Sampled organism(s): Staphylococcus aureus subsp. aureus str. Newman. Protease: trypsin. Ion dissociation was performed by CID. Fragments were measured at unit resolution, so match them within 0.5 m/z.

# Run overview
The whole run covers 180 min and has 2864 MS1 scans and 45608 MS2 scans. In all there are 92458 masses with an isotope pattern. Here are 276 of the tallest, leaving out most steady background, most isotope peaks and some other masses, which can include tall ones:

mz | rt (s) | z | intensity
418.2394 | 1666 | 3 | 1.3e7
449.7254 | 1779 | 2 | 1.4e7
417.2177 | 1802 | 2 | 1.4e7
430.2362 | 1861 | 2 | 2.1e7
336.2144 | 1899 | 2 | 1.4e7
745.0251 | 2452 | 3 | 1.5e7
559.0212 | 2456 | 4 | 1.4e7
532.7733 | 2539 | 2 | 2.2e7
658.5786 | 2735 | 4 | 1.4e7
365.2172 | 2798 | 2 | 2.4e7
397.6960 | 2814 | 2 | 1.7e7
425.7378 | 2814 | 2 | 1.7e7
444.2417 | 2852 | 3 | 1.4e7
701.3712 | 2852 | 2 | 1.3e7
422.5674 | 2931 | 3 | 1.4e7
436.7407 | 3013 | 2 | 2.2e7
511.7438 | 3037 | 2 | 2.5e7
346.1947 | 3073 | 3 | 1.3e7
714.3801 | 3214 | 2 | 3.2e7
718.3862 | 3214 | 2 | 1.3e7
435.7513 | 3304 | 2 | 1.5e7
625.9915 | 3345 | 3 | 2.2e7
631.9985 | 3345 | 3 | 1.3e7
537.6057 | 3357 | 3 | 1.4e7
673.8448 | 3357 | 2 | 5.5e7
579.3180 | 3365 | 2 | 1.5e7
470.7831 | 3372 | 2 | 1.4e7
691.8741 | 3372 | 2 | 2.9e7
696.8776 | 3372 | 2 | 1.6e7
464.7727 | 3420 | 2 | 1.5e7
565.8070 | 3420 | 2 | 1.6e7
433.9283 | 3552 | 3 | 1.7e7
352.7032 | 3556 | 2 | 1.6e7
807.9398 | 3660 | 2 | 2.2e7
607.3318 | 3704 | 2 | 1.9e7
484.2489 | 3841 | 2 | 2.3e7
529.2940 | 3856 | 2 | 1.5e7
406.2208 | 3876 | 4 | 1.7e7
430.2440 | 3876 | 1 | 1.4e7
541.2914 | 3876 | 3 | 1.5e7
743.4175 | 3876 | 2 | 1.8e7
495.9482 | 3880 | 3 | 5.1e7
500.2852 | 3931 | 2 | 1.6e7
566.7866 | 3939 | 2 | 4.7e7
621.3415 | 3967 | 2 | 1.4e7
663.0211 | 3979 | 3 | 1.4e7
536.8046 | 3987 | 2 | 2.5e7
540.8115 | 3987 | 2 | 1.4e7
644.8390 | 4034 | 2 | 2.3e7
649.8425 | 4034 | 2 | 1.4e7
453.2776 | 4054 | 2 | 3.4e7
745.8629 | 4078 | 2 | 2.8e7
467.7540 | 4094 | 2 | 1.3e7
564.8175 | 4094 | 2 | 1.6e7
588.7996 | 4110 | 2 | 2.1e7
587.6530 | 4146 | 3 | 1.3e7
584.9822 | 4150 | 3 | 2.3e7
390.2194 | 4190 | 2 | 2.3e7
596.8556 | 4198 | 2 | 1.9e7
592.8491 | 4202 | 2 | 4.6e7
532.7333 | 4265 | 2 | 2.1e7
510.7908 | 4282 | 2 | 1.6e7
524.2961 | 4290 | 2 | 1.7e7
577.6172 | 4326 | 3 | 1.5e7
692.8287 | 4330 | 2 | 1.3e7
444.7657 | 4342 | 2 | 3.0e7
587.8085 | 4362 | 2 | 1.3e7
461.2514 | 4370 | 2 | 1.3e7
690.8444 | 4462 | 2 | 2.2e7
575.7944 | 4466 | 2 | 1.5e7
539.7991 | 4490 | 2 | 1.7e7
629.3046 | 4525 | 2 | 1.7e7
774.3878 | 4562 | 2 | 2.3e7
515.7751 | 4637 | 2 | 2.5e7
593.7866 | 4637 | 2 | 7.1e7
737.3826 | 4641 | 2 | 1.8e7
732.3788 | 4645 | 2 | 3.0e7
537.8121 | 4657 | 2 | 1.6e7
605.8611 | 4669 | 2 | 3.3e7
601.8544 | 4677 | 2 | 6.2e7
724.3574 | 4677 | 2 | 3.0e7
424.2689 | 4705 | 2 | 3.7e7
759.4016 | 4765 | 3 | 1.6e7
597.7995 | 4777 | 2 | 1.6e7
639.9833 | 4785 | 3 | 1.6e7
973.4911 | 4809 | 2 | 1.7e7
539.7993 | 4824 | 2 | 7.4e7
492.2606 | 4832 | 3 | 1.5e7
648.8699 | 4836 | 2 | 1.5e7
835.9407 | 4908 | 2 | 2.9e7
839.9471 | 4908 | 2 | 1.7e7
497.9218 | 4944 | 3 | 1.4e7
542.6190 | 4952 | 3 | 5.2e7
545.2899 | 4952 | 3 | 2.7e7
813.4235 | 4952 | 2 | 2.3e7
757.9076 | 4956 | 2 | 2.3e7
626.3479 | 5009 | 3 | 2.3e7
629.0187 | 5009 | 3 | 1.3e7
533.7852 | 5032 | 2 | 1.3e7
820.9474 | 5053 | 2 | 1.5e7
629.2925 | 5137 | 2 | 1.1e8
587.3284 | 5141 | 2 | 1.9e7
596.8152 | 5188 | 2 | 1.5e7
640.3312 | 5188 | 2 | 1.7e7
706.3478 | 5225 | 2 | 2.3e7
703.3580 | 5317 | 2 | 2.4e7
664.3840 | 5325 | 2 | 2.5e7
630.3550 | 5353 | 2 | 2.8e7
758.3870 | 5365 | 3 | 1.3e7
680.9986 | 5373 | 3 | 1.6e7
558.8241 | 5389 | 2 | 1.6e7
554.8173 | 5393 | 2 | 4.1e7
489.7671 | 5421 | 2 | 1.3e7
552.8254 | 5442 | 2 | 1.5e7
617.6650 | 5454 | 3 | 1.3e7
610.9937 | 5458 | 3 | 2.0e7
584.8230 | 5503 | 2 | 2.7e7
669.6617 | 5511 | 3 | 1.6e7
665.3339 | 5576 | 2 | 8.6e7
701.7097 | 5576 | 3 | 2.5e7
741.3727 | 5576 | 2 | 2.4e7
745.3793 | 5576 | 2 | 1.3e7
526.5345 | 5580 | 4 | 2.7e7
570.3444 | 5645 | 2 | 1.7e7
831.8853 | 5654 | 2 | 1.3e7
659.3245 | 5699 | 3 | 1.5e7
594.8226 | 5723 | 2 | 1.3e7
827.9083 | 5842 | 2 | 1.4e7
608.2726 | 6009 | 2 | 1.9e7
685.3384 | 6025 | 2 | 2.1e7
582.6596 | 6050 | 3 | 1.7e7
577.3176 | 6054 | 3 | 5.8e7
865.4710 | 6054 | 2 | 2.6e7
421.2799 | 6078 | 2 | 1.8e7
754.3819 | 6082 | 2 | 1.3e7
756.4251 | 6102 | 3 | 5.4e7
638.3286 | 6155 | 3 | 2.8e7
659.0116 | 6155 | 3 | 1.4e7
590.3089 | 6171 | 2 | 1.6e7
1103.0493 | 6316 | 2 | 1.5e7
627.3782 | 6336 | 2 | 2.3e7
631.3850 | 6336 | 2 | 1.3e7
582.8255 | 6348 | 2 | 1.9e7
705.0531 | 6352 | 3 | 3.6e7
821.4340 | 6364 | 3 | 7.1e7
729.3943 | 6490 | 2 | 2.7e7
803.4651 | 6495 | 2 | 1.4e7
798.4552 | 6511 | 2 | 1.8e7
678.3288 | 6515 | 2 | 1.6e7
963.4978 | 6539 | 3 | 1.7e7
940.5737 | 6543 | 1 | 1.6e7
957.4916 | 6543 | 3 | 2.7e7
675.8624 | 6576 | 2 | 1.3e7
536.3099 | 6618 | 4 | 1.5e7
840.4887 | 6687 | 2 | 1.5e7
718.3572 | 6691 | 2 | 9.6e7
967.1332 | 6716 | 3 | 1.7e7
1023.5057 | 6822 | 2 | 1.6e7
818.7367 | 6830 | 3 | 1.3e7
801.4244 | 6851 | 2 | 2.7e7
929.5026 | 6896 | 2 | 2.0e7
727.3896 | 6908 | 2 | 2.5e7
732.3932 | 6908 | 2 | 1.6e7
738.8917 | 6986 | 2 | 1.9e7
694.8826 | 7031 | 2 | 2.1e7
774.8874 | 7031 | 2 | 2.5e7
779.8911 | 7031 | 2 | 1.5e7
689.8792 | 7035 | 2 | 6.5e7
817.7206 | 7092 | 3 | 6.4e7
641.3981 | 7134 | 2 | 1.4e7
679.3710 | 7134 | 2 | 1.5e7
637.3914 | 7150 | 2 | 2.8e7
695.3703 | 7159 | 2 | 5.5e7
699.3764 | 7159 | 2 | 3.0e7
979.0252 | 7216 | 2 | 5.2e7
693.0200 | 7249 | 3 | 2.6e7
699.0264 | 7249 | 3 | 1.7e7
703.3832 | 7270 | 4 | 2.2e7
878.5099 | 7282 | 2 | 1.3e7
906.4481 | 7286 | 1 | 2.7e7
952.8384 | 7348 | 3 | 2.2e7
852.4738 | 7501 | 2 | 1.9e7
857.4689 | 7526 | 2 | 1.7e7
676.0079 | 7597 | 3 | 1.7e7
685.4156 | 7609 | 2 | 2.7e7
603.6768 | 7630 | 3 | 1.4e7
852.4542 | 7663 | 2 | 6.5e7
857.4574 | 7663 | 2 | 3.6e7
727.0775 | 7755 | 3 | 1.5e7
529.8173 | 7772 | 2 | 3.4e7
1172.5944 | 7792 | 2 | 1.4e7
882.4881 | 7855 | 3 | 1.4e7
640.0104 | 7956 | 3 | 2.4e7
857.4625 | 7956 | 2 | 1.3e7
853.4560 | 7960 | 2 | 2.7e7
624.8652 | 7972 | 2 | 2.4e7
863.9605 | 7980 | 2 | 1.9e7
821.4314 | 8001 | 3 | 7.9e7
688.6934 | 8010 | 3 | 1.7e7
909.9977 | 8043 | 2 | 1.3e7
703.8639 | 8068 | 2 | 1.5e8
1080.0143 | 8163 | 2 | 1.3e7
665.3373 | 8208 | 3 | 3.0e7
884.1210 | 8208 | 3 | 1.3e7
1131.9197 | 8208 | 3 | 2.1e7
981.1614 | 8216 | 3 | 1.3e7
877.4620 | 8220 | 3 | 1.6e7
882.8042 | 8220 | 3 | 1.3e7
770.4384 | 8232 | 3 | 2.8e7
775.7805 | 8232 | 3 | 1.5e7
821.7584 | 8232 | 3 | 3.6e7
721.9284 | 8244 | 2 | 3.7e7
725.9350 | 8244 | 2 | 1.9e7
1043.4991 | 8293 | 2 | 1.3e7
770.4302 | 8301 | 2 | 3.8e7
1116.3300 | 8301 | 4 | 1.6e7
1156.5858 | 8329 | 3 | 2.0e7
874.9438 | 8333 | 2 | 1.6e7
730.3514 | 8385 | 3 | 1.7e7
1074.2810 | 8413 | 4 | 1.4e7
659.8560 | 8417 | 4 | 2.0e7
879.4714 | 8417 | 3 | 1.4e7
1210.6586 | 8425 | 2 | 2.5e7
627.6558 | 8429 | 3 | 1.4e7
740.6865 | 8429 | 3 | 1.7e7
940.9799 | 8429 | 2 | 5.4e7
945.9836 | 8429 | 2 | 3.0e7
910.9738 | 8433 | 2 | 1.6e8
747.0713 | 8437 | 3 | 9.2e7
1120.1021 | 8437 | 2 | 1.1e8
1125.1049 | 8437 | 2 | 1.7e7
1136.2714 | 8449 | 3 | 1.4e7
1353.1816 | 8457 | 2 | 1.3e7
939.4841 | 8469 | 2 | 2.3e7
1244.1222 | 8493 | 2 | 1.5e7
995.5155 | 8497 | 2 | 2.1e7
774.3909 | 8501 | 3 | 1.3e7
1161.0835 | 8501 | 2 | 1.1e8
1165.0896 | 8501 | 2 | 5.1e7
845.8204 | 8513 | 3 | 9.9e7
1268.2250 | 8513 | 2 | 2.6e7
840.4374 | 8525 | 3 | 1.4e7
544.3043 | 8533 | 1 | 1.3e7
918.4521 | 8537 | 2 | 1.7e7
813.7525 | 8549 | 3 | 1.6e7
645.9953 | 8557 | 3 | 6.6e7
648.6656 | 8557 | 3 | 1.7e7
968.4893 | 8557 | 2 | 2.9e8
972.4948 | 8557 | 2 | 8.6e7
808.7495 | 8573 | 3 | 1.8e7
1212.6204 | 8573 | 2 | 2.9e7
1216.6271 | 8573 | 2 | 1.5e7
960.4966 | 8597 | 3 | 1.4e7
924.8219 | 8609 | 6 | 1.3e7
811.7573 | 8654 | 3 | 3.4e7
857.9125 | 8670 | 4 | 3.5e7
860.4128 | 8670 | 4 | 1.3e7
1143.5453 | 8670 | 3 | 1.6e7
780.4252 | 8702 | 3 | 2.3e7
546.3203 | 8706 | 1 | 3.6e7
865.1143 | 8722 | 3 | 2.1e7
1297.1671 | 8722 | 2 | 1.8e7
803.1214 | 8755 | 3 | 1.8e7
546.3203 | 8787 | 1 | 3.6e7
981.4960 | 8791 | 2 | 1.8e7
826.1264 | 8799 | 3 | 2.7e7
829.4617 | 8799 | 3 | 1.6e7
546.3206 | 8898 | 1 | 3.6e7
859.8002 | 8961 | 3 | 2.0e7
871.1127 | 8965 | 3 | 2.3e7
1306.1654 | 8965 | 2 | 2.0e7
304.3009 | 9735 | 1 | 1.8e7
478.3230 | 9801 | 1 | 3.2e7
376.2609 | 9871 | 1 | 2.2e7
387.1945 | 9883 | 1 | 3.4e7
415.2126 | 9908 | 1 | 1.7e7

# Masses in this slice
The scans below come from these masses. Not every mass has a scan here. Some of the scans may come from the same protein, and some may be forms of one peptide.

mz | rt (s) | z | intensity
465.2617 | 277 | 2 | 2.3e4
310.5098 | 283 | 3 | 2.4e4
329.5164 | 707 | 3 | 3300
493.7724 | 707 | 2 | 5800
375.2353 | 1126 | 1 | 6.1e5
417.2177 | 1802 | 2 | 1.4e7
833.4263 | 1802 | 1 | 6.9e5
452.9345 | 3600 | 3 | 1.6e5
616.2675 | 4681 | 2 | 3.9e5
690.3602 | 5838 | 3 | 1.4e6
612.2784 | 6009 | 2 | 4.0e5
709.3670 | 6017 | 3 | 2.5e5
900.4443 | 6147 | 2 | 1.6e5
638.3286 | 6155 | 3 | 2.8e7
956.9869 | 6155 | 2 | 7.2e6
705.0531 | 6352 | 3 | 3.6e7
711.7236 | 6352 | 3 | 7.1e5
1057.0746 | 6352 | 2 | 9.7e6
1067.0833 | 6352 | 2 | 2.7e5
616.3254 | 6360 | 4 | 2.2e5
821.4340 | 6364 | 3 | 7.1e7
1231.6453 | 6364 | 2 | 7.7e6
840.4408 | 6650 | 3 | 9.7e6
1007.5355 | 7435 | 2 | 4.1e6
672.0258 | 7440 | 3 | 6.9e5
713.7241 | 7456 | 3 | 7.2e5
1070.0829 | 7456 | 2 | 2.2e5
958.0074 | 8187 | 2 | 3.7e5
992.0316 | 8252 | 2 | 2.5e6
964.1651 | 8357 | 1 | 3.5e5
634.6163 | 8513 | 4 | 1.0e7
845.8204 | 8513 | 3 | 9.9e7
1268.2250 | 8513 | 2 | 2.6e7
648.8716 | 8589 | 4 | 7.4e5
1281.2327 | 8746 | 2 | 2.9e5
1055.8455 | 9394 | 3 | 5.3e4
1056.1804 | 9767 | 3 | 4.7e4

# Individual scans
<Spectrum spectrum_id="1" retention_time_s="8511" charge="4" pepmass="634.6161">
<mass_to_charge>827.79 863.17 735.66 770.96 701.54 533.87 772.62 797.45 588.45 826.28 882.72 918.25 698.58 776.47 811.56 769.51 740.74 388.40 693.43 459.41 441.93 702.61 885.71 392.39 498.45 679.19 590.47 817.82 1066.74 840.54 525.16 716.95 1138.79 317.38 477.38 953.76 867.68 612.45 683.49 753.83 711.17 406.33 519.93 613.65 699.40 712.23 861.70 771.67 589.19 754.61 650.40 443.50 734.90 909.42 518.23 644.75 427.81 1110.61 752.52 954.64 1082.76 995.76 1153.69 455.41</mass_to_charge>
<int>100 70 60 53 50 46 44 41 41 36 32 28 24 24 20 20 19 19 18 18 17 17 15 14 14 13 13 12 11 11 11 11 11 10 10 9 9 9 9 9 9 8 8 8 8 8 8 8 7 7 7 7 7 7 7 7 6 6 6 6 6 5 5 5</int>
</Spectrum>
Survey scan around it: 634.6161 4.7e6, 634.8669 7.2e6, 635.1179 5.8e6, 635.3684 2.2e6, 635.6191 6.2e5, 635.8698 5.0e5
Annotated peaks: 317.38: y3 +GIK, 388.40: y4 +A, 459.41: y5 +A, 588.45: y6 +E, 701.54: y7 +L, 772.62: y8 +A, 885.71: y9 +L, 443.50: y9^2+, 679.19: y13^2+, 735.66: y14^2+ +I, 770.96: y15^2+ +A, 827.79: y16^2+ +L, 863.17: y17^2+ +A, 455.41: b4, 698.58: b6 +DQ, 811.56: b7 +I, 406.33: b7^2+, 441.93: b8^2+ +A, 995.76: b9 +L, 498.45: b9^2+, 1066.74: b10 +A, 533.87: b10^2+, 590.47: b11^2+ +I, 776.47: b14^2+ +NEE, 826.28: b15^2+ +V, 918.25: b17^2+ +LA, 1138.79: b22^2+, 683.49: y7-18, 867.68: y9-18, 882.72: b16^2+ or b8, 699.40: b6 M+1, 702.61: y7 M+1
Candidates, best first:
1) KVVQDQIALAINEEVLALEAAGIK, probability 99%

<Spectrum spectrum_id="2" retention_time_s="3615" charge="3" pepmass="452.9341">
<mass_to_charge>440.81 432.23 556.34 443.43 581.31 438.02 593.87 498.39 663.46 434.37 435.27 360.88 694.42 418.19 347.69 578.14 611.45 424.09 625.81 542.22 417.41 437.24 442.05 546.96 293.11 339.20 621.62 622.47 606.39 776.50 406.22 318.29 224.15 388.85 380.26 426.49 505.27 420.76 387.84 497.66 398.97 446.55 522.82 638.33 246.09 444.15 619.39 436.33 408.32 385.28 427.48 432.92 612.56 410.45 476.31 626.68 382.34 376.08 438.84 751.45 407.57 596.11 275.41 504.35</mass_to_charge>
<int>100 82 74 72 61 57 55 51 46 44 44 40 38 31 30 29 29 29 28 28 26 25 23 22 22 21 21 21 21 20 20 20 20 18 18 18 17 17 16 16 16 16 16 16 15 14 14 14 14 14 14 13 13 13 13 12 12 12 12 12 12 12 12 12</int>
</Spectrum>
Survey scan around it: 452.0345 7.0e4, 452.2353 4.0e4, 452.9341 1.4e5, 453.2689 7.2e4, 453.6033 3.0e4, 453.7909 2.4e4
Annotated peaks: 418.19: y4, 581.31: y5 +Y, 694.42: y6 +I, 347.69: y6^2+, 663.46: b6, 776.50: b7 +I, 388.85: b7^2+, 556.34: b10^2+ +YGD
Candidates, best first:
1) [+57.0215]-AVKPPIIYGDVK, probability 40%
2) AVK[+57.0215]PPIIYGDVK, probability 30%
3) something unlisted, probability 30%

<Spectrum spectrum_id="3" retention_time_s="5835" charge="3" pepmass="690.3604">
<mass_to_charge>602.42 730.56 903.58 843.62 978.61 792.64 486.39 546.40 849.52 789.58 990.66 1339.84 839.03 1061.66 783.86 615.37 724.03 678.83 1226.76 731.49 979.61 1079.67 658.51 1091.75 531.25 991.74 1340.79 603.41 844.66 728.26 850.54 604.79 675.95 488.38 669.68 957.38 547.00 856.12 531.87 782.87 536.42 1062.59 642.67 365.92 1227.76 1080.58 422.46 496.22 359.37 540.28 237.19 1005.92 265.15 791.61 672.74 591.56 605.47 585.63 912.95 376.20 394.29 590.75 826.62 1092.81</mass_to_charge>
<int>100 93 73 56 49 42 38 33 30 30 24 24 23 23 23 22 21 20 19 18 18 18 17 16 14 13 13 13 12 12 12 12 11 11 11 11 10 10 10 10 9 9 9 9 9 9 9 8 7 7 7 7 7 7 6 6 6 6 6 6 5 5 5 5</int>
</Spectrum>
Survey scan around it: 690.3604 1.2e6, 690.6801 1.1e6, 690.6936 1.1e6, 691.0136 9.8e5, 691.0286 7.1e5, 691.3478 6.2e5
Annotated peaks: 359.37: y3 +IAR, 488.38: y4 +E, 602.42: y5 +N, 730.56: y6 +K, 365.92: y6^2+, 843.62: y7 +L, 422.46: y7^2+, 990.66: y8 +F, 496.22: y8^2+, 1091.75: y9 +T, 546.40: y9^2+, 728.26: y12^2+ +AYE, 792.64: y13^2+ +E, 957.38: y16^2+ +ITD, 486.39: b4, 615.37: b5 +E, 849.52: b7 +AY, 978.61: b8 +E, 1079.67: b9 +T, 540.28: b9^2+, 1226.76: b10 +F, 1339.84: b11 +L, 791.61: b13^2+ +KN, 856.12: b14^2+ +E, 826.62: y7-17, 1061.66: b9-18, 903.58: b15-18^2+, 658.51: a6, 603.41: y5 M+1, 731.49: y6 M+1, 844.66: y7 M+1, 850.54: b7 M+1, 979.61: b8 M+1, 991.74: y8 M+1, 1062.59: b9-18 M+1, 1080.58: b9 M+1, 1092.81: y9 M+1, 1227.76: b10 M+1, 1340.79: b11 M+1
Candidates, best first:
1) RITDEAYETFLKNEIAR, probability 99%

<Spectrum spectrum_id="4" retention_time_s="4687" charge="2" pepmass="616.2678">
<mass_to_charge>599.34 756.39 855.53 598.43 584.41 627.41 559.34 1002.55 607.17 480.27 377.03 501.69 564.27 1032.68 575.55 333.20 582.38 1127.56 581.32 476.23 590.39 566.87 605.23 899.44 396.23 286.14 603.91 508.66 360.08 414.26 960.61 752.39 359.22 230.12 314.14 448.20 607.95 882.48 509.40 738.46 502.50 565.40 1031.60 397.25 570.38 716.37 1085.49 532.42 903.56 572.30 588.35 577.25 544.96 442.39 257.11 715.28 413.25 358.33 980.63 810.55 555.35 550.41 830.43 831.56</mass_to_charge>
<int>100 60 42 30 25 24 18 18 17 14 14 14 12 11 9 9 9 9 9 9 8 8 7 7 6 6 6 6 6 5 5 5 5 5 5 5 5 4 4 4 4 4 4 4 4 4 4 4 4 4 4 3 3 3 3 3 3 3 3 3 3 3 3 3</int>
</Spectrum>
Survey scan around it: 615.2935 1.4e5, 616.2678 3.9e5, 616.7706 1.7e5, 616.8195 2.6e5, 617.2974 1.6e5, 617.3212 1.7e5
Annotated peaks: 333.20: y3 +GEK, 480.27: y4 +F, 627.41: y5 +F, 756.39: y6 +E, 855.53: y7 +V, 1002.55: y8 +M[+15.9949], 501.69: y8^2+, 559.34: y9^2+ +D, 230.12: b2 +ND, 377.03: b3 +M[+15.9949], 476.23: b4 +V, 605.23: b5 +E, 752.39: b6 +F, 899.44: b7 +F, 1085.49: b9 +GE, 738.46: y6-18, 359.22: b3-18, 360.08: b3-17, 448.20: a4, 577.25: a5, 607.17: p-18^2+
Candidates, best first:
1) NDM[+15.9949]VEFFGEK, probability 99%

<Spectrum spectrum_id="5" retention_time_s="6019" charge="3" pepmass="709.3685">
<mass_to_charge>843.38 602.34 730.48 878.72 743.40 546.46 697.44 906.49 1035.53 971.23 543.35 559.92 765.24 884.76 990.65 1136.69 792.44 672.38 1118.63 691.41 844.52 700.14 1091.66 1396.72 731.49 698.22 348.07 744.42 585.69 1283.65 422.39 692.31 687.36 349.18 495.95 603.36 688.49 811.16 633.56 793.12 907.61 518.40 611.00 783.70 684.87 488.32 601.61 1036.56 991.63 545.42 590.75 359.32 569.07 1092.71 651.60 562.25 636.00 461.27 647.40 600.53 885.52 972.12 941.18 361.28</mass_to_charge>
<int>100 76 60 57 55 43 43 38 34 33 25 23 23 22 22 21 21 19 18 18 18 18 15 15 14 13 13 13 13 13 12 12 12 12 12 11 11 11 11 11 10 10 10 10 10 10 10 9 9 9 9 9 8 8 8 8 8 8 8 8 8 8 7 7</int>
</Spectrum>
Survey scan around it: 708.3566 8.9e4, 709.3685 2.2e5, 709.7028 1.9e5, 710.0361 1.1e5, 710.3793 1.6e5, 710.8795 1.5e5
Compared with scan 3, the neutral mass is about 57.02 Da heavier. Recurring here: that scan's y6, y7, y7^2+, y8, y8^2+, y9, y9^2+ and y13^2+. Moved by the same mass: that scan's b4 to 543.35, b5 to 672.38, b7 to 906.49, b8 to 1035.53, b9 to 1136.69.
Annotated peaks: 359.32: y3 +IAR, 488.32: y4 +E, 602.34: y5 +N, 730.48: y6 +K, 843.38: y7 +L, 422.39: y7^2+, 990.65: y8 +F, 495.95: y8^2+, 1091.66: y9 +T, 546.46: y9^2+, 611.00: y10^2+ +E, 792.44: y13^2+ +EAY, 543.35: b4, 672.38: b5 +E, 743.40: b6 +A, 906.49: b7 +Y, 1035.53: b8 +E, 518.40: b8^2+, 1136.69: b9 +T, 569.07: b9^2+, 1283.65: b10 +F, 1396.72: b11 +L, 884.76: b14^2+ +KNE, 941.18: b15^2+ +I, 651.60: b16^3+ +A, 559.92: b9-18^2+, 633.56: b10-18^2+, 811.16: b13-18^2+, 603.36: y5 M+1, 731.49: y6 M+1, 744.42: b6 M+1, 844.52: y7 M+1, 907.61: b7 M+1, 991.63: y8 M+1, 1036.56: b8 M+1, 1092.71: y9 M+1
Candidates, best first:
1) [+57.0215]-RITDEAYETFLKNEIAR, probability 50%
2) RITD[+57.0215]EAYETFLKNEIAR, probability 10%
3) something unlisted, probability 40%

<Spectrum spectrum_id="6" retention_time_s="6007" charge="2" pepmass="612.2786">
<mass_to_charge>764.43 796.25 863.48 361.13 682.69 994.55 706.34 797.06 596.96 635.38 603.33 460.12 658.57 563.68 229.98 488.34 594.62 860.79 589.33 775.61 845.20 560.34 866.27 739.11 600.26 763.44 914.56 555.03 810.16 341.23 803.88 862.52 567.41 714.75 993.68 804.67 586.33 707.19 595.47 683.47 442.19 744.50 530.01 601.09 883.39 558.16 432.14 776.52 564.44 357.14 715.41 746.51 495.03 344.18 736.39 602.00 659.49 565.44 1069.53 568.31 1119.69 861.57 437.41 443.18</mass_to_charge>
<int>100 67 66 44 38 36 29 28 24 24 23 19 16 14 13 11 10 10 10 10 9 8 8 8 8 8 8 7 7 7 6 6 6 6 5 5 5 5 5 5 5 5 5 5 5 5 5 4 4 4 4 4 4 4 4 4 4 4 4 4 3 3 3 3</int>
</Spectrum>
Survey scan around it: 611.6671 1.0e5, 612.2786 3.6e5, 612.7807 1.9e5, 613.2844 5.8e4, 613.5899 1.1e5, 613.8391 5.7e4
Annotated peaks: 341.23: y3 +GEK[+8.0142], 488.34: y4 +F, 635.38: y5 +F, 764.43: y6 +E, 863.48: y7 +V, 994.55: y8 +M, 229.98: b2 +ND, 361.13: b3 +M, 460.12: b4 +V, 589.33: b5 +E, 736.39: b6 +F, 883.39: b7 +F, 1069.53: b9 +GE, 344.18: b3-17, 442.19: b4-18, 603.33: p-18^2+
Candidates, best first:
1) NDMVEFFGEK[+8.0142], probability 99%

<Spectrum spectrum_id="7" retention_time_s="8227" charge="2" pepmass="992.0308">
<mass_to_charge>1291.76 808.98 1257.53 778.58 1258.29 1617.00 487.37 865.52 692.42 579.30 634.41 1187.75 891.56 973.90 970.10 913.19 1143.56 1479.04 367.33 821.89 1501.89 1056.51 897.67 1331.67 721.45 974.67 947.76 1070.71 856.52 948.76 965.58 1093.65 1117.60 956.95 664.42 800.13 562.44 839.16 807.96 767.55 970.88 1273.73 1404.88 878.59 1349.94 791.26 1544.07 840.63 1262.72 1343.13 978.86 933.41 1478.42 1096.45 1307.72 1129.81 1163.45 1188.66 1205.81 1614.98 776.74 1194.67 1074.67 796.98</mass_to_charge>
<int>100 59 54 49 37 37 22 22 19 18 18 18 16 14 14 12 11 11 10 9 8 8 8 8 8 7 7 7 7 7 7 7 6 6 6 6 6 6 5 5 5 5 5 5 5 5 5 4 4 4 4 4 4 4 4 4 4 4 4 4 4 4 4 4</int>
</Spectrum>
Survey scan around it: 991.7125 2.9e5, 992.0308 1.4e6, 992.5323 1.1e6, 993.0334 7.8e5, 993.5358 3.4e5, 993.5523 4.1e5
Annotated peaks: 487.37: y4, 634.41: y5 +F, 721.45: y6 +S, 778.58: y7 +G, 891.56: y8 +I, 1093.65: y10 +TT, 1194.67: y11 +T, 1291.76: y12 +P, 1404.88: y13 +L, 1617.00: y15 +PD, 808.98: y15^2+, 865.52: y16^2+ +L, 367.33: b3 +[+26.0157]-LNL, 579.30: b5 +PD, 692.42: b6 +L, 1205.81: b11, 1262.72: b12 +G, 1349.94: b13 +S, 1273.73: y12-18, 1501.89: y14-18, 562.44: b5-17, 1074.67: b10-18, 1187.75: b11-18, 1331.67: b13-18, 664.42: a6
Candidates, best first:
1) [+26.0157]-LNLPDLPTTTIGSFPQSR, probability 85%
2) something unlisted, probability 15%

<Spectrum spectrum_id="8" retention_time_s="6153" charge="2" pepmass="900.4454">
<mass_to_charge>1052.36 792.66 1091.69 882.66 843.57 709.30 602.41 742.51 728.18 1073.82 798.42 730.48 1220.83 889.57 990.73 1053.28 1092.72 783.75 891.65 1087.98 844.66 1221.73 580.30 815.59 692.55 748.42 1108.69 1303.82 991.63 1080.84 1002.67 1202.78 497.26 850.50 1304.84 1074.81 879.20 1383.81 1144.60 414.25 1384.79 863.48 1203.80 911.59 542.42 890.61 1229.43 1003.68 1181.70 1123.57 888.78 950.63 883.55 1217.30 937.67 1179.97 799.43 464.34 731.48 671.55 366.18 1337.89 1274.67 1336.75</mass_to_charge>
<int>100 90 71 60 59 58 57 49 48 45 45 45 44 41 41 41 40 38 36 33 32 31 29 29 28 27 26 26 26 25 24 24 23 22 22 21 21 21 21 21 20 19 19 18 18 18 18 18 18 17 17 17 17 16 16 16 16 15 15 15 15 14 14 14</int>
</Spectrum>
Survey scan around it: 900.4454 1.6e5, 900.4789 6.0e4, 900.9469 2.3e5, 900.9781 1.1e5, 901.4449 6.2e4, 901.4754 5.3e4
Compared with scan 3, the neutral mass is about 269.18 Da lighter. The peaks in common include scan 3's y5, y6, y7, y8, y9, y12^2+ and y13^2+. Moved by the same mass: that scan's b7 to 580.30 (b5 here), b8 to 709.30 (b6 here).
Annotated peaks: 602.41: y5, 730.48: y6 +K, 843.57: y7 +L, 990.73: y8 +F, 1091.69: y9 +T, 1220.83: y10 +E, 1383.81: y11 +Y, 692.55: y11^2+, 728.18: y12^2+ +A, 792.66: y13^2+ +E, 580.30: b5, 709.30: b6 +E, 1181.70: b10-17, 891.65: p-18^2+, 731.48: y6 M+1, 844.66: y7 M+1, 991.63: y8 M+1, 1092.72: y9 M+1, 1221.73: y10 M+1, 1384.79: y11 M+1
Candidates, best first:
1) TDEAYETFLKNEIAR, probability 99%

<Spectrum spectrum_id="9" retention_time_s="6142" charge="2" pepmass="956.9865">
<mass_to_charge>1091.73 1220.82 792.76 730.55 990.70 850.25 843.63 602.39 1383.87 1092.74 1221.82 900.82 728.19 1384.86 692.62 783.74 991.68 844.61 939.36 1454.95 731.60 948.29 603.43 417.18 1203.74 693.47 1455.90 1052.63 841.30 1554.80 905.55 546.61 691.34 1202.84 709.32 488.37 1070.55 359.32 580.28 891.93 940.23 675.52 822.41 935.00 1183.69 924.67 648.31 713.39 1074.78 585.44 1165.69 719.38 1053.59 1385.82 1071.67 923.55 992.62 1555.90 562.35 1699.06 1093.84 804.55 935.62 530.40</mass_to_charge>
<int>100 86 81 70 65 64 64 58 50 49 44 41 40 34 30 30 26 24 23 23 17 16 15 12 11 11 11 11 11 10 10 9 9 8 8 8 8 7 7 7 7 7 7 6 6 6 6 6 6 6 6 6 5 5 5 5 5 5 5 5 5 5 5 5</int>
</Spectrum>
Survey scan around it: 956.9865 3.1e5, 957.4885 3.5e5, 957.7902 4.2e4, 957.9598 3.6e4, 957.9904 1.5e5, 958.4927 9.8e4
Compared with scan 8, the neutral mass is about 113.08 Da heavier. The peaks in common include that scan's y7, y8, y9, y10, y11, y11^2+, y12^2+ and y13^2+. Moved by the same mass: that scan's b5 to 693.47 (b6 here), b6 to 822.41 (b7 here).
Annotated peaks: 359.32: y3 +IAR, 488.37: y4 +E, 602.39: y5 +N, 730.55: y6 +K, 843.63: y7 +L, 990.70: y8 +F, 1091.73: y9 +T, 546.61: y9^2+, 1220.82: y10 +E, 1383.87: y11 +Y, 692.62: y11^2+, 1454.95: y12 +A, 728.19: y12^2+, 792.76: y13^2+ +E, 1699.06: y14 +D, 850.25: y14^2+, 900.82: y15^2+ +T, 530.40: b5, 693.47: b6 +Y, 822.41: b7 +E, 923.55: b8 +T, 1070.55: b9 +F, 1183.69: b10 +L, 1554.80: b13 +KNE, 585.44: y5-17, 1074.78: y9-17, 1202.84: y10-18, 1203.74: y10-17, 783.74: y13-18^2+, 841.30: y14-18^2+, 675.52: b6-18, 804.55: b7-18, 905.55: b8-18, 1052.63: b9-18, 1165.69: b10-18, 948.29: p-18^2+, 603.43: y5 M+1, 731.60: y6 M+1, 844.61: y7 M+1, 991.68: y8 M+1, 1071.67: b9 M+1, 1092.74: y9 M+1, 1221.82: y10 M+1, 1384.86: y11 M+1, 1455.90: y12 M+1, 1555.90: b13 M+1
Candidates, best first:
1) ITDEAYETFLKNEIAR, probability 99%

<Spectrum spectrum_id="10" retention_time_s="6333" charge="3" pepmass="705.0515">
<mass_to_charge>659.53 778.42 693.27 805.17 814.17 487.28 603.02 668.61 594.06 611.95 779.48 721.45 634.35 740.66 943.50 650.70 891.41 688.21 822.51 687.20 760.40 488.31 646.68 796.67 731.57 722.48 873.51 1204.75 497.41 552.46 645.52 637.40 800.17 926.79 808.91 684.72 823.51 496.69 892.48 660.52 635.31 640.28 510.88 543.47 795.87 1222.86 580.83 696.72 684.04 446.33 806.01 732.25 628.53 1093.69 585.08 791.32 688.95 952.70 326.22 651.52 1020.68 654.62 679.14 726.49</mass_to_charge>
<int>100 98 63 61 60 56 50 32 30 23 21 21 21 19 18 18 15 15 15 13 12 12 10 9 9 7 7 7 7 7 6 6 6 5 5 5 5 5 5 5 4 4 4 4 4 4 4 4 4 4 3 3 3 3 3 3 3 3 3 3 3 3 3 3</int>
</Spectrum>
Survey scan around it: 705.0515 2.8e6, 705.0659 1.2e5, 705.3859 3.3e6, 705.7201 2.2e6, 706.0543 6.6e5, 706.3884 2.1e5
Against scan 7, this peptide measures about 130.09 Da heavier. The peaks in common include scan 7's y4, y5, y6, y7, y8 and y15^2+. Moved by the same mass: scan 7's b3 to 497.41 (b4 here), b6 to 822.51 (b7 here).
Annotated peaks: 487.28: y4, 634.35: y5 +F, 721.45: y6 +S, 778.42: y7 +G, 891.41: y8 +I, 446.33: y8^2+, 496.69: y9^2+ +T, 646.68: y12^2+ +PTT, 808.91: y15^2+ +PDL, 497.41: b4, 822.51: b7 +PDL, 1020.68: b9 +PT, 510.88: b9^2+, 611.95: b11^2+ +TT, 668.61: b12^2+ +I, 740.66: b14^2+ +GS, 814.17: b15^2+ +F, 873.51: y8-18, 603.02: b11-18^2+, 659.53: b12-18^2+, 731.57: b14-18^2+, 805.17: b15-18^2+, 688.21: b13-18^2+ or b13-17^2+, 760.40: y14^2+ or y7-18, 488.31: y4 M+1, 635.31: y5 M+1, 722.48: y6 M+1, 779.48: y7 M+1, 823.51: b7 M+1, 892.48: y8 M+1
Candidates, best first:
1) RLNLPDLPTTTIGSFPQSR, probability 99%

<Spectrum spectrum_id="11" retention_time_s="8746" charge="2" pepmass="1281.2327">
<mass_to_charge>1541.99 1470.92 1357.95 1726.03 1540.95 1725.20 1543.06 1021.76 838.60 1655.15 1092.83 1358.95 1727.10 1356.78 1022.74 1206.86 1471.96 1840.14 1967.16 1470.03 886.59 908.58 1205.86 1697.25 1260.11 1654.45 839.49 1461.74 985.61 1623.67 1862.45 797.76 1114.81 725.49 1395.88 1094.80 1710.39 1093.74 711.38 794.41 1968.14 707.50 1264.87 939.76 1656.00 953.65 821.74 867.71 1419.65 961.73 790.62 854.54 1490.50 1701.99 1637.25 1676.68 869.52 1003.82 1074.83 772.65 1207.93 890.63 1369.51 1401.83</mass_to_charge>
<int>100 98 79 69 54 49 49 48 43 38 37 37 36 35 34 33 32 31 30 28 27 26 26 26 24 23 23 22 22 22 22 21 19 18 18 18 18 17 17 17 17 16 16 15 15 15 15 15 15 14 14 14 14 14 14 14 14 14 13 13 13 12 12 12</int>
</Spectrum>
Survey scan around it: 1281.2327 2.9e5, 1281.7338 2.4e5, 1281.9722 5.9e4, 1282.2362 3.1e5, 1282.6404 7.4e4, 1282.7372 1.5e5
Annotated peaks: none
Candidates, best first: no reliable match

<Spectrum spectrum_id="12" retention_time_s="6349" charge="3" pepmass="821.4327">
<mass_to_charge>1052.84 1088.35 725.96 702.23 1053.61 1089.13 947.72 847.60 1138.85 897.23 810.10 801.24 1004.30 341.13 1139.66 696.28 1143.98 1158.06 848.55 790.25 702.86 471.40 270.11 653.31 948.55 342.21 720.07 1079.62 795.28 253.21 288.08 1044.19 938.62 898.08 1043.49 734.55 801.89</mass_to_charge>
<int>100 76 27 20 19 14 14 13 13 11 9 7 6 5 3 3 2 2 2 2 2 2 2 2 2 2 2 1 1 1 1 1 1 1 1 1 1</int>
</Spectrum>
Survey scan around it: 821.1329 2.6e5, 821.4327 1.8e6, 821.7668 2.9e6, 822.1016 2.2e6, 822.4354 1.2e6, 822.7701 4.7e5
Annotated peaks: 847.60: y15^2+, 897.23: y16^2+ +V, 947.72: y17^2+ +T, 1004.30: y18^2+ +L, 1052.84: y19^2+ +P, 702.23: y19^3+, 1088.35: y20^2+ +A, 1138.85: y21^2+ +T, 341.13: b3-18
Candidates, best first:
1) WTAPLTVDETVYAQSLTDKPVK, probability 90%

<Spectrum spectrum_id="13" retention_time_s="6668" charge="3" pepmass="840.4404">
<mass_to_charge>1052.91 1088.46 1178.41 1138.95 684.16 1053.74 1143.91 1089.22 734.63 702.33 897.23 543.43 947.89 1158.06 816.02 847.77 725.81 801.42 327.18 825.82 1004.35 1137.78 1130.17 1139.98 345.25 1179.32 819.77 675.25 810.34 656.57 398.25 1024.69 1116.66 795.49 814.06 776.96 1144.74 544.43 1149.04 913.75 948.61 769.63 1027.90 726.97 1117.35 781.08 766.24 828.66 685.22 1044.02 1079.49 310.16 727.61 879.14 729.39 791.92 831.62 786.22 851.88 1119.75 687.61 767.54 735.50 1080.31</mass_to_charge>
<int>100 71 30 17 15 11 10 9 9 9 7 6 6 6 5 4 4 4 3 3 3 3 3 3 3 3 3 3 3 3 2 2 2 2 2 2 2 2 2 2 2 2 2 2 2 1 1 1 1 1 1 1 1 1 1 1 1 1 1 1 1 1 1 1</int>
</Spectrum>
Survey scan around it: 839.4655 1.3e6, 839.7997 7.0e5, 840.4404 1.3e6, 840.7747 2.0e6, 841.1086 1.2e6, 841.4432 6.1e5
Compared with scan 12, this peptide measures about 57.02 Da heavier. Shared peaks include scan 12's y15^2+, y16^2+, y18^2+, y19^2+, y19^3+, y20^2+ and y21^2+.
Annotated peaks: 847.77: y15^2+, 897.23: y16^2+ +V, 1004.35: y18^2+ +LT, 1052.91: y19^2+ +P, 702.33: y19^3+, 1088.46: y20^2+ +A, 1138.95: y21^2+ +T, 345.25: b2 +[+57.0215]-WT, 1137.78: b20^2+, 327.18: b2-18, 398.25: b3-18, 1178.41: b21-18^2+
Candidates, best first:
1) [+57.0215]-WTAPLTVDETVYAQSLTDKPVK, probability 80%
2) something unlisted, probability 20%

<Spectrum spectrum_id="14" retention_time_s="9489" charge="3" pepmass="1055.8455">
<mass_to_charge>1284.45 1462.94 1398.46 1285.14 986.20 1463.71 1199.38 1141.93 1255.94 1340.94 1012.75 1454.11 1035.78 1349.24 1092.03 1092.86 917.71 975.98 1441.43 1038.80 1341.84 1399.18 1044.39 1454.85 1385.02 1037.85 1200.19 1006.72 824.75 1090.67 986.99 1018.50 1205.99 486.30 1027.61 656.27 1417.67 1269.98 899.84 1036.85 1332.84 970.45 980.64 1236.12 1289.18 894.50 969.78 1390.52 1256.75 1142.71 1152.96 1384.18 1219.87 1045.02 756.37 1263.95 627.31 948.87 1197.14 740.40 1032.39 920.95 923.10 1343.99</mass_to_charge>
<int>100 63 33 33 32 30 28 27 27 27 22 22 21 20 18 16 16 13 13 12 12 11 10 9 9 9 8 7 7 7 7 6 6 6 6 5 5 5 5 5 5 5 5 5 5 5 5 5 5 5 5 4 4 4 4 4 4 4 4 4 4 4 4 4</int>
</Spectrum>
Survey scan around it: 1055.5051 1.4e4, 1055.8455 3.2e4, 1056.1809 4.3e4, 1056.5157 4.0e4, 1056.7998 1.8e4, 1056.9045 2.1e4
Annotated peaks: 627.31: y5, 756.37: y6 +E, 917.71: y15^2+, 986.20: y16^2+ +H, 1035.78: y17^2+ +V, 1092.03: y18^2+ +L, 1141.93: y19^2+ +V, 1199.38: y20^2+ +D, 1255.94: y21^2+ +L, 1284.45: y22^2+ +G, 1340.94: y23^2+ +I, 1398.46: y24^2+ +D, 1462.94: y25^2+ +E, 486.30: b4, 656.27: b6 +IG, 1332.84: b12, 975.98: b17^2+, 1090.67: b19^2+ +ND
Candidates, best first:
1) IQEDIGLDVLVHGEFERNDMVEFFGEK, probability 99%

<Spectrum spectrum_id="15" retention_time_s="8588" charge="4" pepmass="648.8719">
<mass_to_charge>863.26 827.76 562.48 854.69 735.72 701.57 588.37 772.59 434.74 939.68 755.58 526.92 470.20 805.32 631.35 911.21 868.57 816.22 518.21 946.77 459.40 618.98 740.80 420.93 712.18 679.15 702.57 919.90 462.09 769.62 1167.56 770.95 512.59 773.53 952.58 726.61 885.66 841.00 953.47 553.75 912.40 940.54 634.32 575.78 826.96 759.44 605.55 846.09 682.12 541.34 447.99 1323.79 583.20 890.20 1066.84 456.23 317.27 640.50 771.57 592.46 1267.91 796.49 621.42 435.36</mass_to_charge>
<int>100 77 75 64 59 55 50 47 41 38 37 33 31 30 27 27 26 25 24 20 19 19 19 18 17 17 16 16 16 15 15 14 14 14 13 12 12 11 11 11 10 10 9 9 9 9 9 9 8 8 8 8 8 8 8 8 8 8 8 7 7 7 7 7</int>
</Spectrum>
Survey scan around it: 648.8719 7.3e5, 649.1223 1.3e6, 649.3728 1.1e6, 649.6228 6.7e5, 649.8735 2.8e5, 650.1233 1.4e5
Annotated peaks: 317.27: y3 +GIK, 459.40: y5 +AA, 588.37: y6 +E, 701.57: y7 +L, 772.59: y8 +A, 885.66: y9 +L, 679.15: y13^2+, 735.72: y14^2+ +I, 770.95: y15^2+ +A, 827.76: y16^2+ +L, 863.26: y17^2+ +A, 919.90: y18^2+ +I, 755.58: b6, 868.57: b7 +I, 434.74: b7^2+, 939.68: b8 +A, 470.20: b8^2+, 526.92: b9^2+ +L, 562.48: b10^2+ +A, 618.98: b11^2+ +I, 740.80: b13^2+ +NE, 805.32: b14^2+ +E, 854.69: b15^2+ +V, 946.77: b17^2+ +LA, 1167.56: b22^2+, 726.61: y14-18^2+, 702.57: y7 M+1, 773.53: y8 M+1, 940.54: b8 M+1
Candidates, best first:
1) [+57.0215]-KVVQDQIALAINEEVLALEAAGIK, probability 45%
2) K[+57.0215]VVQDQIALAINEEVLALEAAGIK, probability 5%
3) something unlisted, probability 50%

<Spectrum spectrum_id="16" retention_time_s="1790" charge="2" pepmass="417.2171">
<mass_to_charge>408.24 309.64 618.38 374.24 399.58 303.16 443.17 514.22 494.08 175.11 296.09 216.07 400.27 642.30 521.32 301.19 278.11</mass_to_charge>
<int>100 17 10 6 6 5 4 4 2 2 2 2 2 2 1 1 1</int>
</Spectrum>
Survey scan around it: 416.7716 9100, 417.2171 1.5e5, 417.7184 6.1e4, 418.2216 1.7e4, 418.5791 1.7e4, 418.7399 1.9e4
Annotated peaks: 175.11: y1 +R, 303.16: y2 +Q, 374.24: y3 +A, 618.38: y5 +PF, 309.64: y5^2+, 216.07: b2 +QS, 296.09: b3-17, 443.17: b4-17, 514.22: b5-17, 642.30: b6-17, 408.24: p-18^2+
Candidates, best first:
1) QSPFAQR, probability 99%

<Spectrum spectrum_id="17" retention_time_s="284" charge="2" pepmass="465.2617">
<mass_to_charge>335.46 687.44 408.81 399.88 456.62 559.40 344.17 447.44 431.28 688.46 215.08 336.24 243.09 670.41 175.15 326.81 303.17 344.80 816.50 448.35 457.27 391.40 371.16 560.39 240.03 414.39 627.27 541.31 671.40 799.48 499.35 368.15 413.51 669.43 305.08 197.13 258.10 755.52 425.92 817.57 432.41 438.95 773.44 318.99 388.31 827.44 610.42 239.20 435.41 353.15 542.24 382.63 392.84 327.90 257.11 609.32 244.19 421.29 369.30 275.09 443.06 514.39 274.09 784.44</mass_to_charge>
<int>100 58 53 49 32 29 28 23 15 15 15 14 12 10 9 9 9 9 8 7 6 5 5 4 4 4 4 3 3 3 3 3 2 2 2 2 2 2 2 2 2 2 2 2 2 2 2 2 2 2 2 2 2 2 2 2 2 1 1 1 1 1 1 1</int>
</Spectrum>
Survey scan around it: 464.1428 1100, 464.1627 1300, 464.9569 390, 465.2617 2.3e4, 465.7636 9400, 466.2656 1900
Annotated peaks: 175.15: y1 +R, 303.17: y2 +K, 431.28: y3 +Q, 559.40: y4 +Q, 687.44: y5 +Q, 344.17: y5^2+, 816.50: y6 +E, 408.81: y6^2+, 243.09: b2 +IE, 371.16: b3 +Q, 499.35: b4 +Q, 627.27: b5 +Q, 755.52: b6 +K, 541.31: y4-18, 669.43: y5-18, 670.41: y5-17, 799.48: y6-17, 399.88: y6-18^2+, 215.08: a2, 456.62: p-18^2+, 432.41: y3 M+1, 560.39: y4 M+1, 671.40: y5-17 M+1, 688.46: y5 M+1, 817.57: y6 M+1
Candidates, best first:
1) IEQQQKR, probability 99%

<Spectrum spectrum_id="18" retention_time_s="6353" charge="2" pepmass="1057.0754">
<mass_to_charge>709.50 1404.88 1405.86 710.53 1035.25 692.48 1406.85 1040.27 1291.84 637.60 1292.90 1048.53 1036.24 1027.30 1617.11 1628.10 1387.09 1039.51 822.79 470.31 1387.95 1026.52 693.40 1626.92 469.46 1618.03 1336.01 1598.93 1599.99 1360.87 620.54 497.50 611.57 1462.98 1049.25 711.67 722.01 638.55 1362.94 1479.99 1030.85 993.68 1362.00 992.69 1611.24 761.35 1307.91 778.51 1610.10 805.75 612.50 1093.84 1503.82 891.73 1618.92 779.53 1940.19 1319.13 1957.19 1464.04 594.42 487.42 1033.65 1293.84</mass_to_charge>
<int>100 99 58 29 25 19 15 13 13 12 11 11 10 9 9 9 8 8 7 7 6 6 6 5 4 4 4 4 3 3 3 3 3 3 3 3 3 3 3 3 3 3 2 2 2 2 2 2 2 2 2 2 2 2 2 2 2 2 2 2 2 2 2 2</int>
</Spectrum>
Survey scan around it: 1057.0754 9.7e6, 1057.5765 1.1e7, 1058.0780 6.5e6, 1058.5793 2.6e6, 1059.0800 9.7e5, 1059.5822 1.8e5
Same neutral mass as scan 10, at another charge and at about the same time. Recurring here: that scan's b4, b7, y4 and y7.
Annotated peaks: 487.42: y4, 778.51: y7 +GSF, 1291.84: y12, 1404.88: y13 +L, 1617.11: y15 +PD, 1957.19: y18 +LNL, 497.50: b4, 594.42: b5 +P, 709.50: b6 +D, 822.79: b7 +L, 1336.01: b12, 1479.99: b14 +GS, 1626.92: b15 +F, 470.31: y4-17, 761.35: y7-17, 637.60: y12-18^2+, 1940.19: y18-17, 692.48: b6-17, 1462.98: b14-17, 1610.10: b15-17, 1307.91: a12, 1048.53: p-18^2+, 693.40: b6-17 M+1, 710.53: b6 M+1, 1292.90: y12 M+1, 1405.86: y13 M+1, 1464.04: b14-17 M+1, 1611.24: b15-17 M+1, 1618.03: y15 M+1
Candidates, best first:
1) RLNLPDLPTTTIGSFPQSR, probability 99%

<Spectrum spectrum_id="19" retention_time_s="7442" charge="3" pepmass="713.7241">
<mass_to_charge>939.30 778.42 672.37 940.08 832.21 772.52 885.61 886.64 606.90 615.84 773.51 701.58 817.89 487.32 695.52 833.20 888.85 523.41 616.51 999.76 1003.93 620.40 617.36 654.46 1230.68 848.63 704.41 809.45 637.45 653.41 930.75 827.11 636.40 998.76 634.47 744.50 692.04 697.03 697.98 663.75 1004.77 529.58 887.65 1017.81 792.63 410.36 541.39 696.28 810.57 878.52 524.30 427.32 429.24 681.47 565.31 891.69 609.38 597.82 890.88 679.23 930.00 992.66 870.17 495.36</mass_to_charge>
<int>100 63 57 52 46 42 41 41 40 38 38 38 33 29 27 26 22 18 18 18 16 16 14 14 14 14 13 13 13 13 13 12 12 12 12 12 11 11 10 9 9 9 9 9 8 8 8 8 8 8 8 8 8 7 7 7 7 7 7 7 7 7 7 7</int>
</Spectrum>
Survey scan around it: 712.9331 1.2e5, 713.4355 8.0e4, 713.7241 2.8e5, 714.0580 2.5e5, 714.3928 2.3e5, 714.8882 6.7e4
Relative to scan 18, this peptide measures about 26.01 Da heavier. Recurring here: that scan's y4 and y7. Moved by the same mass: that scan's b4 to 523.41, b5 to 620.40, b7 to 848.63.
Annotated peaks: 487.32: y4, 634.47: y5 +F, 778.42: y7 +GS, 891.69: y8 +I, 992.66: y9 +T, 597.82: y11^2+ +TT, 410.36: b3 +[+26.0157]-RLN, 523.41: b4 +L, 620.40: b5 +P, 848.63: b7 +DL, 681.47: b12^2+, 827.11: b15^2+ +GSF, 939.30: b17^2+ +PQ, 704.41: y6-17, 565.31: b10-18^2+, 1230.68: b11-18, 615.84: b11-18^2+, 744.50: b14-18^2+, 930.75: b17-18^2+, 495.36: a4, 524.30: b4 M+1
Candidates, best first:
1) [+26.0157]-RLNLPDLPTTTIGSFPQSR, probability 85%
2) something unlisted, probability 15%

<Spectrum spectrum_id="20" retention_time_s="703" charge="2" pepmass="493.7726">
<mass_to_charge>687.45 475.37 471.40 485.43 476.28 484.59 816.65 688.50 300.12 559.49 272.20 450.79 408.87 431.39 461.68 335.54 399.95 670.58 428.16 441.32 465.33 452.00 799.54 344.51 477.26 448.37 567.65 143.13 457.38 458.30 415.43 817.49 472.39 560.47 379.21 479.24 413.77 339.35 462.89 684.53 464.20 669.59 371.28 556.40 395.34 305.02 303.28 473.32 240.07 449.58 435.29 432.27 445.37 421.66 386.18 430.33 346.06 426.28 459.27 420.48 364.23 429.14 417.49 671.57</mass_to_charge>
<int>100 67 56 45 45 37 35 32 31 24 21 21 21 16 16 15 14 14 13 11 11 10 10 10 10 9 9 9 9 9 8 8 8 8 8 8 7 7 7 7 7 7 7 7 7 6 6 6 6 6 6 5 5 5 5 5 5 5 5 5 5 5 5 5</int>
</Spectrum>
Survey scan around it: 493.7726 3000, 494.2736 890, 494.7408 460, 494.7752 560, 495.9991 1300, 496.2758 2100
Against scan 17, the neutral mass is about 57.02 Da heavier. Recurring here: scan 17's y2, y3, y4, y5, y5^2+, y6 and y6^2+. Moved by the same mass: that scan's b2 to 300.12, b3 to 428.16, b4 to 556.40, b5 to 684.53.
Annotated peaks: 303.28: y2 +KR, 431.39: y3 +Q, 559.49: y4 +Q, 687.45: y5 +Q, 344.51: y5^2+, 816.65: y6 +E, 408.87: y6^2+, 300.12: b2 +[+57.0215]-IE, 428.16: b3 +Q, 556.40: b4 +Q, 684.53: b5 +Q, 799.54: y6-17, 143.13: a1, 272.20: a2, 484.59: p-18^2+, 429.14: b3 M+1, 432.27: y3 M+1, 560.47: y4 M+1, 688.50: y5 M+1, 817.49: y6 M+1
Candidates, best first:
1) [+57.0215]-IEQQQKR, probability 85%
2) something unlisted, probability 15%

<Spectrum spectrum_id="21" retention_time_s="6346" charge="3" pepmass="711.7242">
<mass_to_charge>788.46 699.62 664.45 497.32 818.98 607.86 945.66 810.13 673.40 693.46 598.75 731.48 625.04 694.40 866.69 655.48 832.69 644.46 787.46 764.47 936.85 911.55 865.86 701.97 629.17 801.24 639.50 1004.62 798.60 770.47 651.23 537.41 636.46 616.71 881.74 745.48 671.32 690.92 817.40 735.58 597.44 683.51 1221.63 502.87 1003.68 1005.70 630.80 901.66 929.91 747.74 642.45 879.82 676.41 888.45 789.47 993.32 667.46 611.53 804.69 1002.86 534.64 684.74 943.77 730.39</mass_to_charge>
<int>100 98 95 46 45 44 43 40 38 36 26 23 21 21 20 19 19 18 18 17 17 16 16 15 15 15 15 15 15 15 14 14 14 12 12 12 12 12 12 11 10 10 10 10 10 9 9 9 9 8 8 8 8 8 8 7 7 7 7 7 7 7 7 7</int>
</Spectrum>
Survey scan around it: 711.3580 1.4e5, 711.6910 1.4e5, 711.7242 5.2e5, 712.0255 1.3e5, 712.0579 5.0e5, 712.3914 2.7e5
Annotated peaks: 497.32: y4, 644.46: y5 +F, 731.48: y6 +S, 788.46: y7 +G, 832.69: b7, 673.40: b12^2+, 701.97: b13^2+ +G, 745.48: b14^2+ +S, 818.98: b15^2+ +F, 770.47: y7-18, 664.45: b12-18^2+, 810.13: b15-18^2+, 901.66: y8 or a8, 789.47: y7 M+1
Candidates, best first:
1) R[+10.0083]LNLPDLPTTTIGSFPQSR[+10.0083], probability 90%

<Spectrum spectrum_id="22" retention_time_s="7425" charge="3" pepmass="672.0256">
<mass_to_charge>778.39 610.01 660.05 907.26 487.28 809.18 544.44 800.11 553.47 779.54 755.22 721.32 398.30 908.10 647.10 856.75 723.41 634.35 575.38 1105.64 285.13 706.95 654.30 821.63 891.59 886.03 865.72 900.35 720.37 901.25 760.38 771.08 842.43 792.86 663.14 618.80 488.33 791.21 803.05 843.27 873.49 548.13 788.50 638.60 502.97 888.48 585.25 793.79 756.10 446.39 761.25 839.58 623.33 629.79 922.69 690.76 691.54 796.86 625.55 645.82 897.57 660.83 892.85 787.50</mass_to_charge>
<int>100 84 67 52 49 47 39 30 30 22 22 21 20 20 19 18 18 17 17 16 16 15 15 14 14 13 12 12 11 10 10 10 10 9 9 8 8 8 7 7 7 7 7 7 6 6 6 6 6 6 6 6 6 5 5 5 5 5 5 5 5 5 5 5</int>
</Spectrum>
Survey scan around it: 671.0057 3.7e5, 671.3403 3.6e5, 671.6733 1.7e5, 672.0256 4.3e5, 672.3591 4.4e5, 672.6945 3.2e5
Compared with scan 7, the neutral mass is about 31.01 Da heavier. Recurring here: scan 7's y4, y5, y6, y7, y8, y15^2+ and y16^2+. Moved by the same mass: that scan's b3 to 398.30, b6 to 723.41.
Annotated peaks: 487.28: y4, 634.35: y5 +F, 721.32: y6 +S, 778.39: y7 +G, 891.59: y8 +I, 446.39: y8^2+, 809.18: y15^2+, 865.72: y16^2+ +L, 922.69: y17^2+ +N, 285.13: b2 +[+57.0215]-LN, 398.30: b3 +L, 723.41: b6 +PDL, 618.80: b11^2+, 873.49: y8-18, 800.11: y15-18^2+, 502.97: b9-18^2+, 1105.64: b10-18, 553.47: b10-18^2+, 610.01: b11-18^2+, 760.38: y14^2+ or y7-18, 488.33: y4 M+1, 779.54: y7 M+1
Candidates, best first:
1) [+57.0215]-LNLPDLPTTTIGSFPQSR, probability 85%
2) something unlisted, probability 15%

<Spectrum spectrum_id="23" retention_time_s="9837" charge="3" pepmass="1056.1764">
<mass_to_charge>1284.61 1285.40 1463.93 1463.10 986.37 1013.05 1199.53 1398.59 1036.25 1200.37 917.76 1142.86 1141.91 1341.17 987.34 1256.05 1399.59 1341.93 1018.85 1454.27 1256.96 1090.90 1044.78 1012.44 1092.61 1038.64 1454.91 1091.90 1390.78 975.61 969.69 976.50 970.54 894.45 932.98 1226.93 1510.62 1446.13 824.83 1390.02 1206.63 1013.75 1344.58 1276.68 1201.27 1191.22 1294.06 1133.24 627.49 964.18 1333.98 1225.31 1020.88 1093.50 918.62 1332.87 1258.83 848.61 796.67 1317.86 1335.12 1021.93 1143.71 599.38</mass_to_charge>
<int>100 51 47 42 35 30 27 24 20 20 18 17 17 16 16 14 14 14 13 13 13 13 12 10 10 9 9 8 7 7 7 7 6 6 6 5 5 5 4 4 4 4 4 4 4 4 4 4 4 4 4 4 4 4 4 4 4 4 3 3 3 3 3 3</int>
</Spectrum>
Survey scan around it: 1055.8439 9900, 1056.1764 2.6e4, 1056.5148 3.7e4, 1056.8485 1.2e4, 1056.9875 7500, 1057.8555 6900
Annotated peaks: none
Candidates, best first: no confident match

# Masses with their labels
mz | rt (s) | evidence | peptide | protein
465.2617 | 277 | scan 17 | IEQQQKR | metE
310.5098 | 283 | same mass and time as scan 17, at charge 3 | IEQQQKR | metE
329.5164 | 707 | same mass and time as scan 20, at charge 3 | [+57.0215]-IEQQQKR | metE
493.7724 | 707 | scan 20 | [+57.0215]-IEQQQKR | metE
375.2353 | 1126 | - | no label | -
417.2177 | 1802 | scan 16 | QSPFAQR | metE
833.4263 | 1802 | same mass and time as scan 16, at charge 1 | QSPFAQR | metE
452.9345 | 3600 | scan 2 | [+57.0215]-AVKPPIIYGDVK (only a guess) | metE, if the peptide is right
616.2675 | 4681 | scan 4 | NDM[+15.9949]VEFFGEK | metE
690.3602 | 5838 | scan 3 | RITDEAYETFLKNEIAR | metE
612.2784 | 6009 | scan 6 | NDMVEFFGEK[+8.0142] | metE
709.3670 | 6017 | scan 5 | [+57.0215]-RITDEAYETFLKNEIAR (uncertain) | metE, if the peptide is right
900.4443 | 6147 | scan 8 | TDEAYETFLKNEIAR | metE
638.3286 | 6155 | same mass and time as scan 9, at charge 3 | ITDEAYETFLKNEIAR | metE
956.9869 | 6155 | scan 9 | ITDEAYETFLKNEIAR | metE
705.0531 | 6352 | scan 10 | RLNLPDLPTTTIGSFPQSR | metE
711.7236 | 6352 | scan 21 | R[+10.0083]LNLPDLPTTTIGSFPQSR[+10.0083] | metE
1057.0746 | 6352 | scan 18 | RLNLPDLPTTTIGSFPQSR | metE
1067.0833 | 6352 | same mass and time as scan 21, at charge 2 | R[+10.0083]LNLPDLPTTTIGSFPQSR[+10.0083] | metE
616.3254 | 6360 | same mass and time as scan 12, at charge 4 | WTAPLTVDETVYAQSLTDKPVK | metE
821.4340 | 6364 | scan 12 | WTAPLTVDETVYAQSLTDKPVK | metE
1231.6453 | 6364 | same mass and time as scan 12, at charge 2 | WTAPLTVDETVYAQSLTDKPVK | metE
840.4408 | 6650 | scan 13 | [+57.0215]-WTAPLTVDETVYAQSLTDKPVK (uncertain) | metE, if the peptide is right
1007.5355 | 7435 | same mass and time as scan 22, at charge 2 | [+57.0215]-LNLPDLPTTTIGSFPQSR | metE
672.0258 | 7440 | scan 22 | [+57.0215]-LNLPDLPTTTIGSFPQSR | metE
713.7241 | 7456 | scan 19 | [+26.0157]-RLNLPDLPTTTIGSFPQSR | metE
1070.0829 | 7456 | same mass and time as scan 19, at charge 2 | [+26.0157]-RLNLPDLPTTTIGSFPQSR | metE
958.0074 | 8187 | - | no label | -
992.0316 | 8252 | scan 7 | [+26.0157]-LNLPDLPTTTIGSFPQSR | metE
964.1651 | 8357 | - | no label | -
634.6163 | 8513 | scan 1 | KVVQDQIALAINEEVLALEAAGIK | metE
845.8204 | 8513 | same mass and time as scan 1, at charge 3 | KVVQDQIALAINEEVLALEAAGIK | metE
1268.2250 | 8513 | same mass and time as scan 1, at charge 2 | KVVQDQIALAINEEVLALEAAGIK | metE
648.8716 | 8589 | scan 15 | [+57.0215]-KVVQDQIALAINEEVLALEAAGIK (only a guess) | metE, if the peptide is right
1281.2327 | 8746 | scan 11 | no label | -
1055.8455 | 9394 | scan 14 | IQEDIGLDVLVHGEFERNDMVEFFGEK | metE
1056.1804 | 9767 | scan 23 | no label | -

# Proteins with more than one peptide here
- Scans 1, 3, 4, 6, 7, 8, 9, 10, 12, 14, 16, 17, 18, 19, 20, 21 and 22: 11 peptides of 5-methyltetrahydropteroyltriglutamate--homocysteine methyltransferase (metE, A6QE38). These scans cover residues 396-427, 440-456, 460-486, 517-538 and 560-583 of its 742 residues. Scans 2, 5, 13 and 15 may belong here too.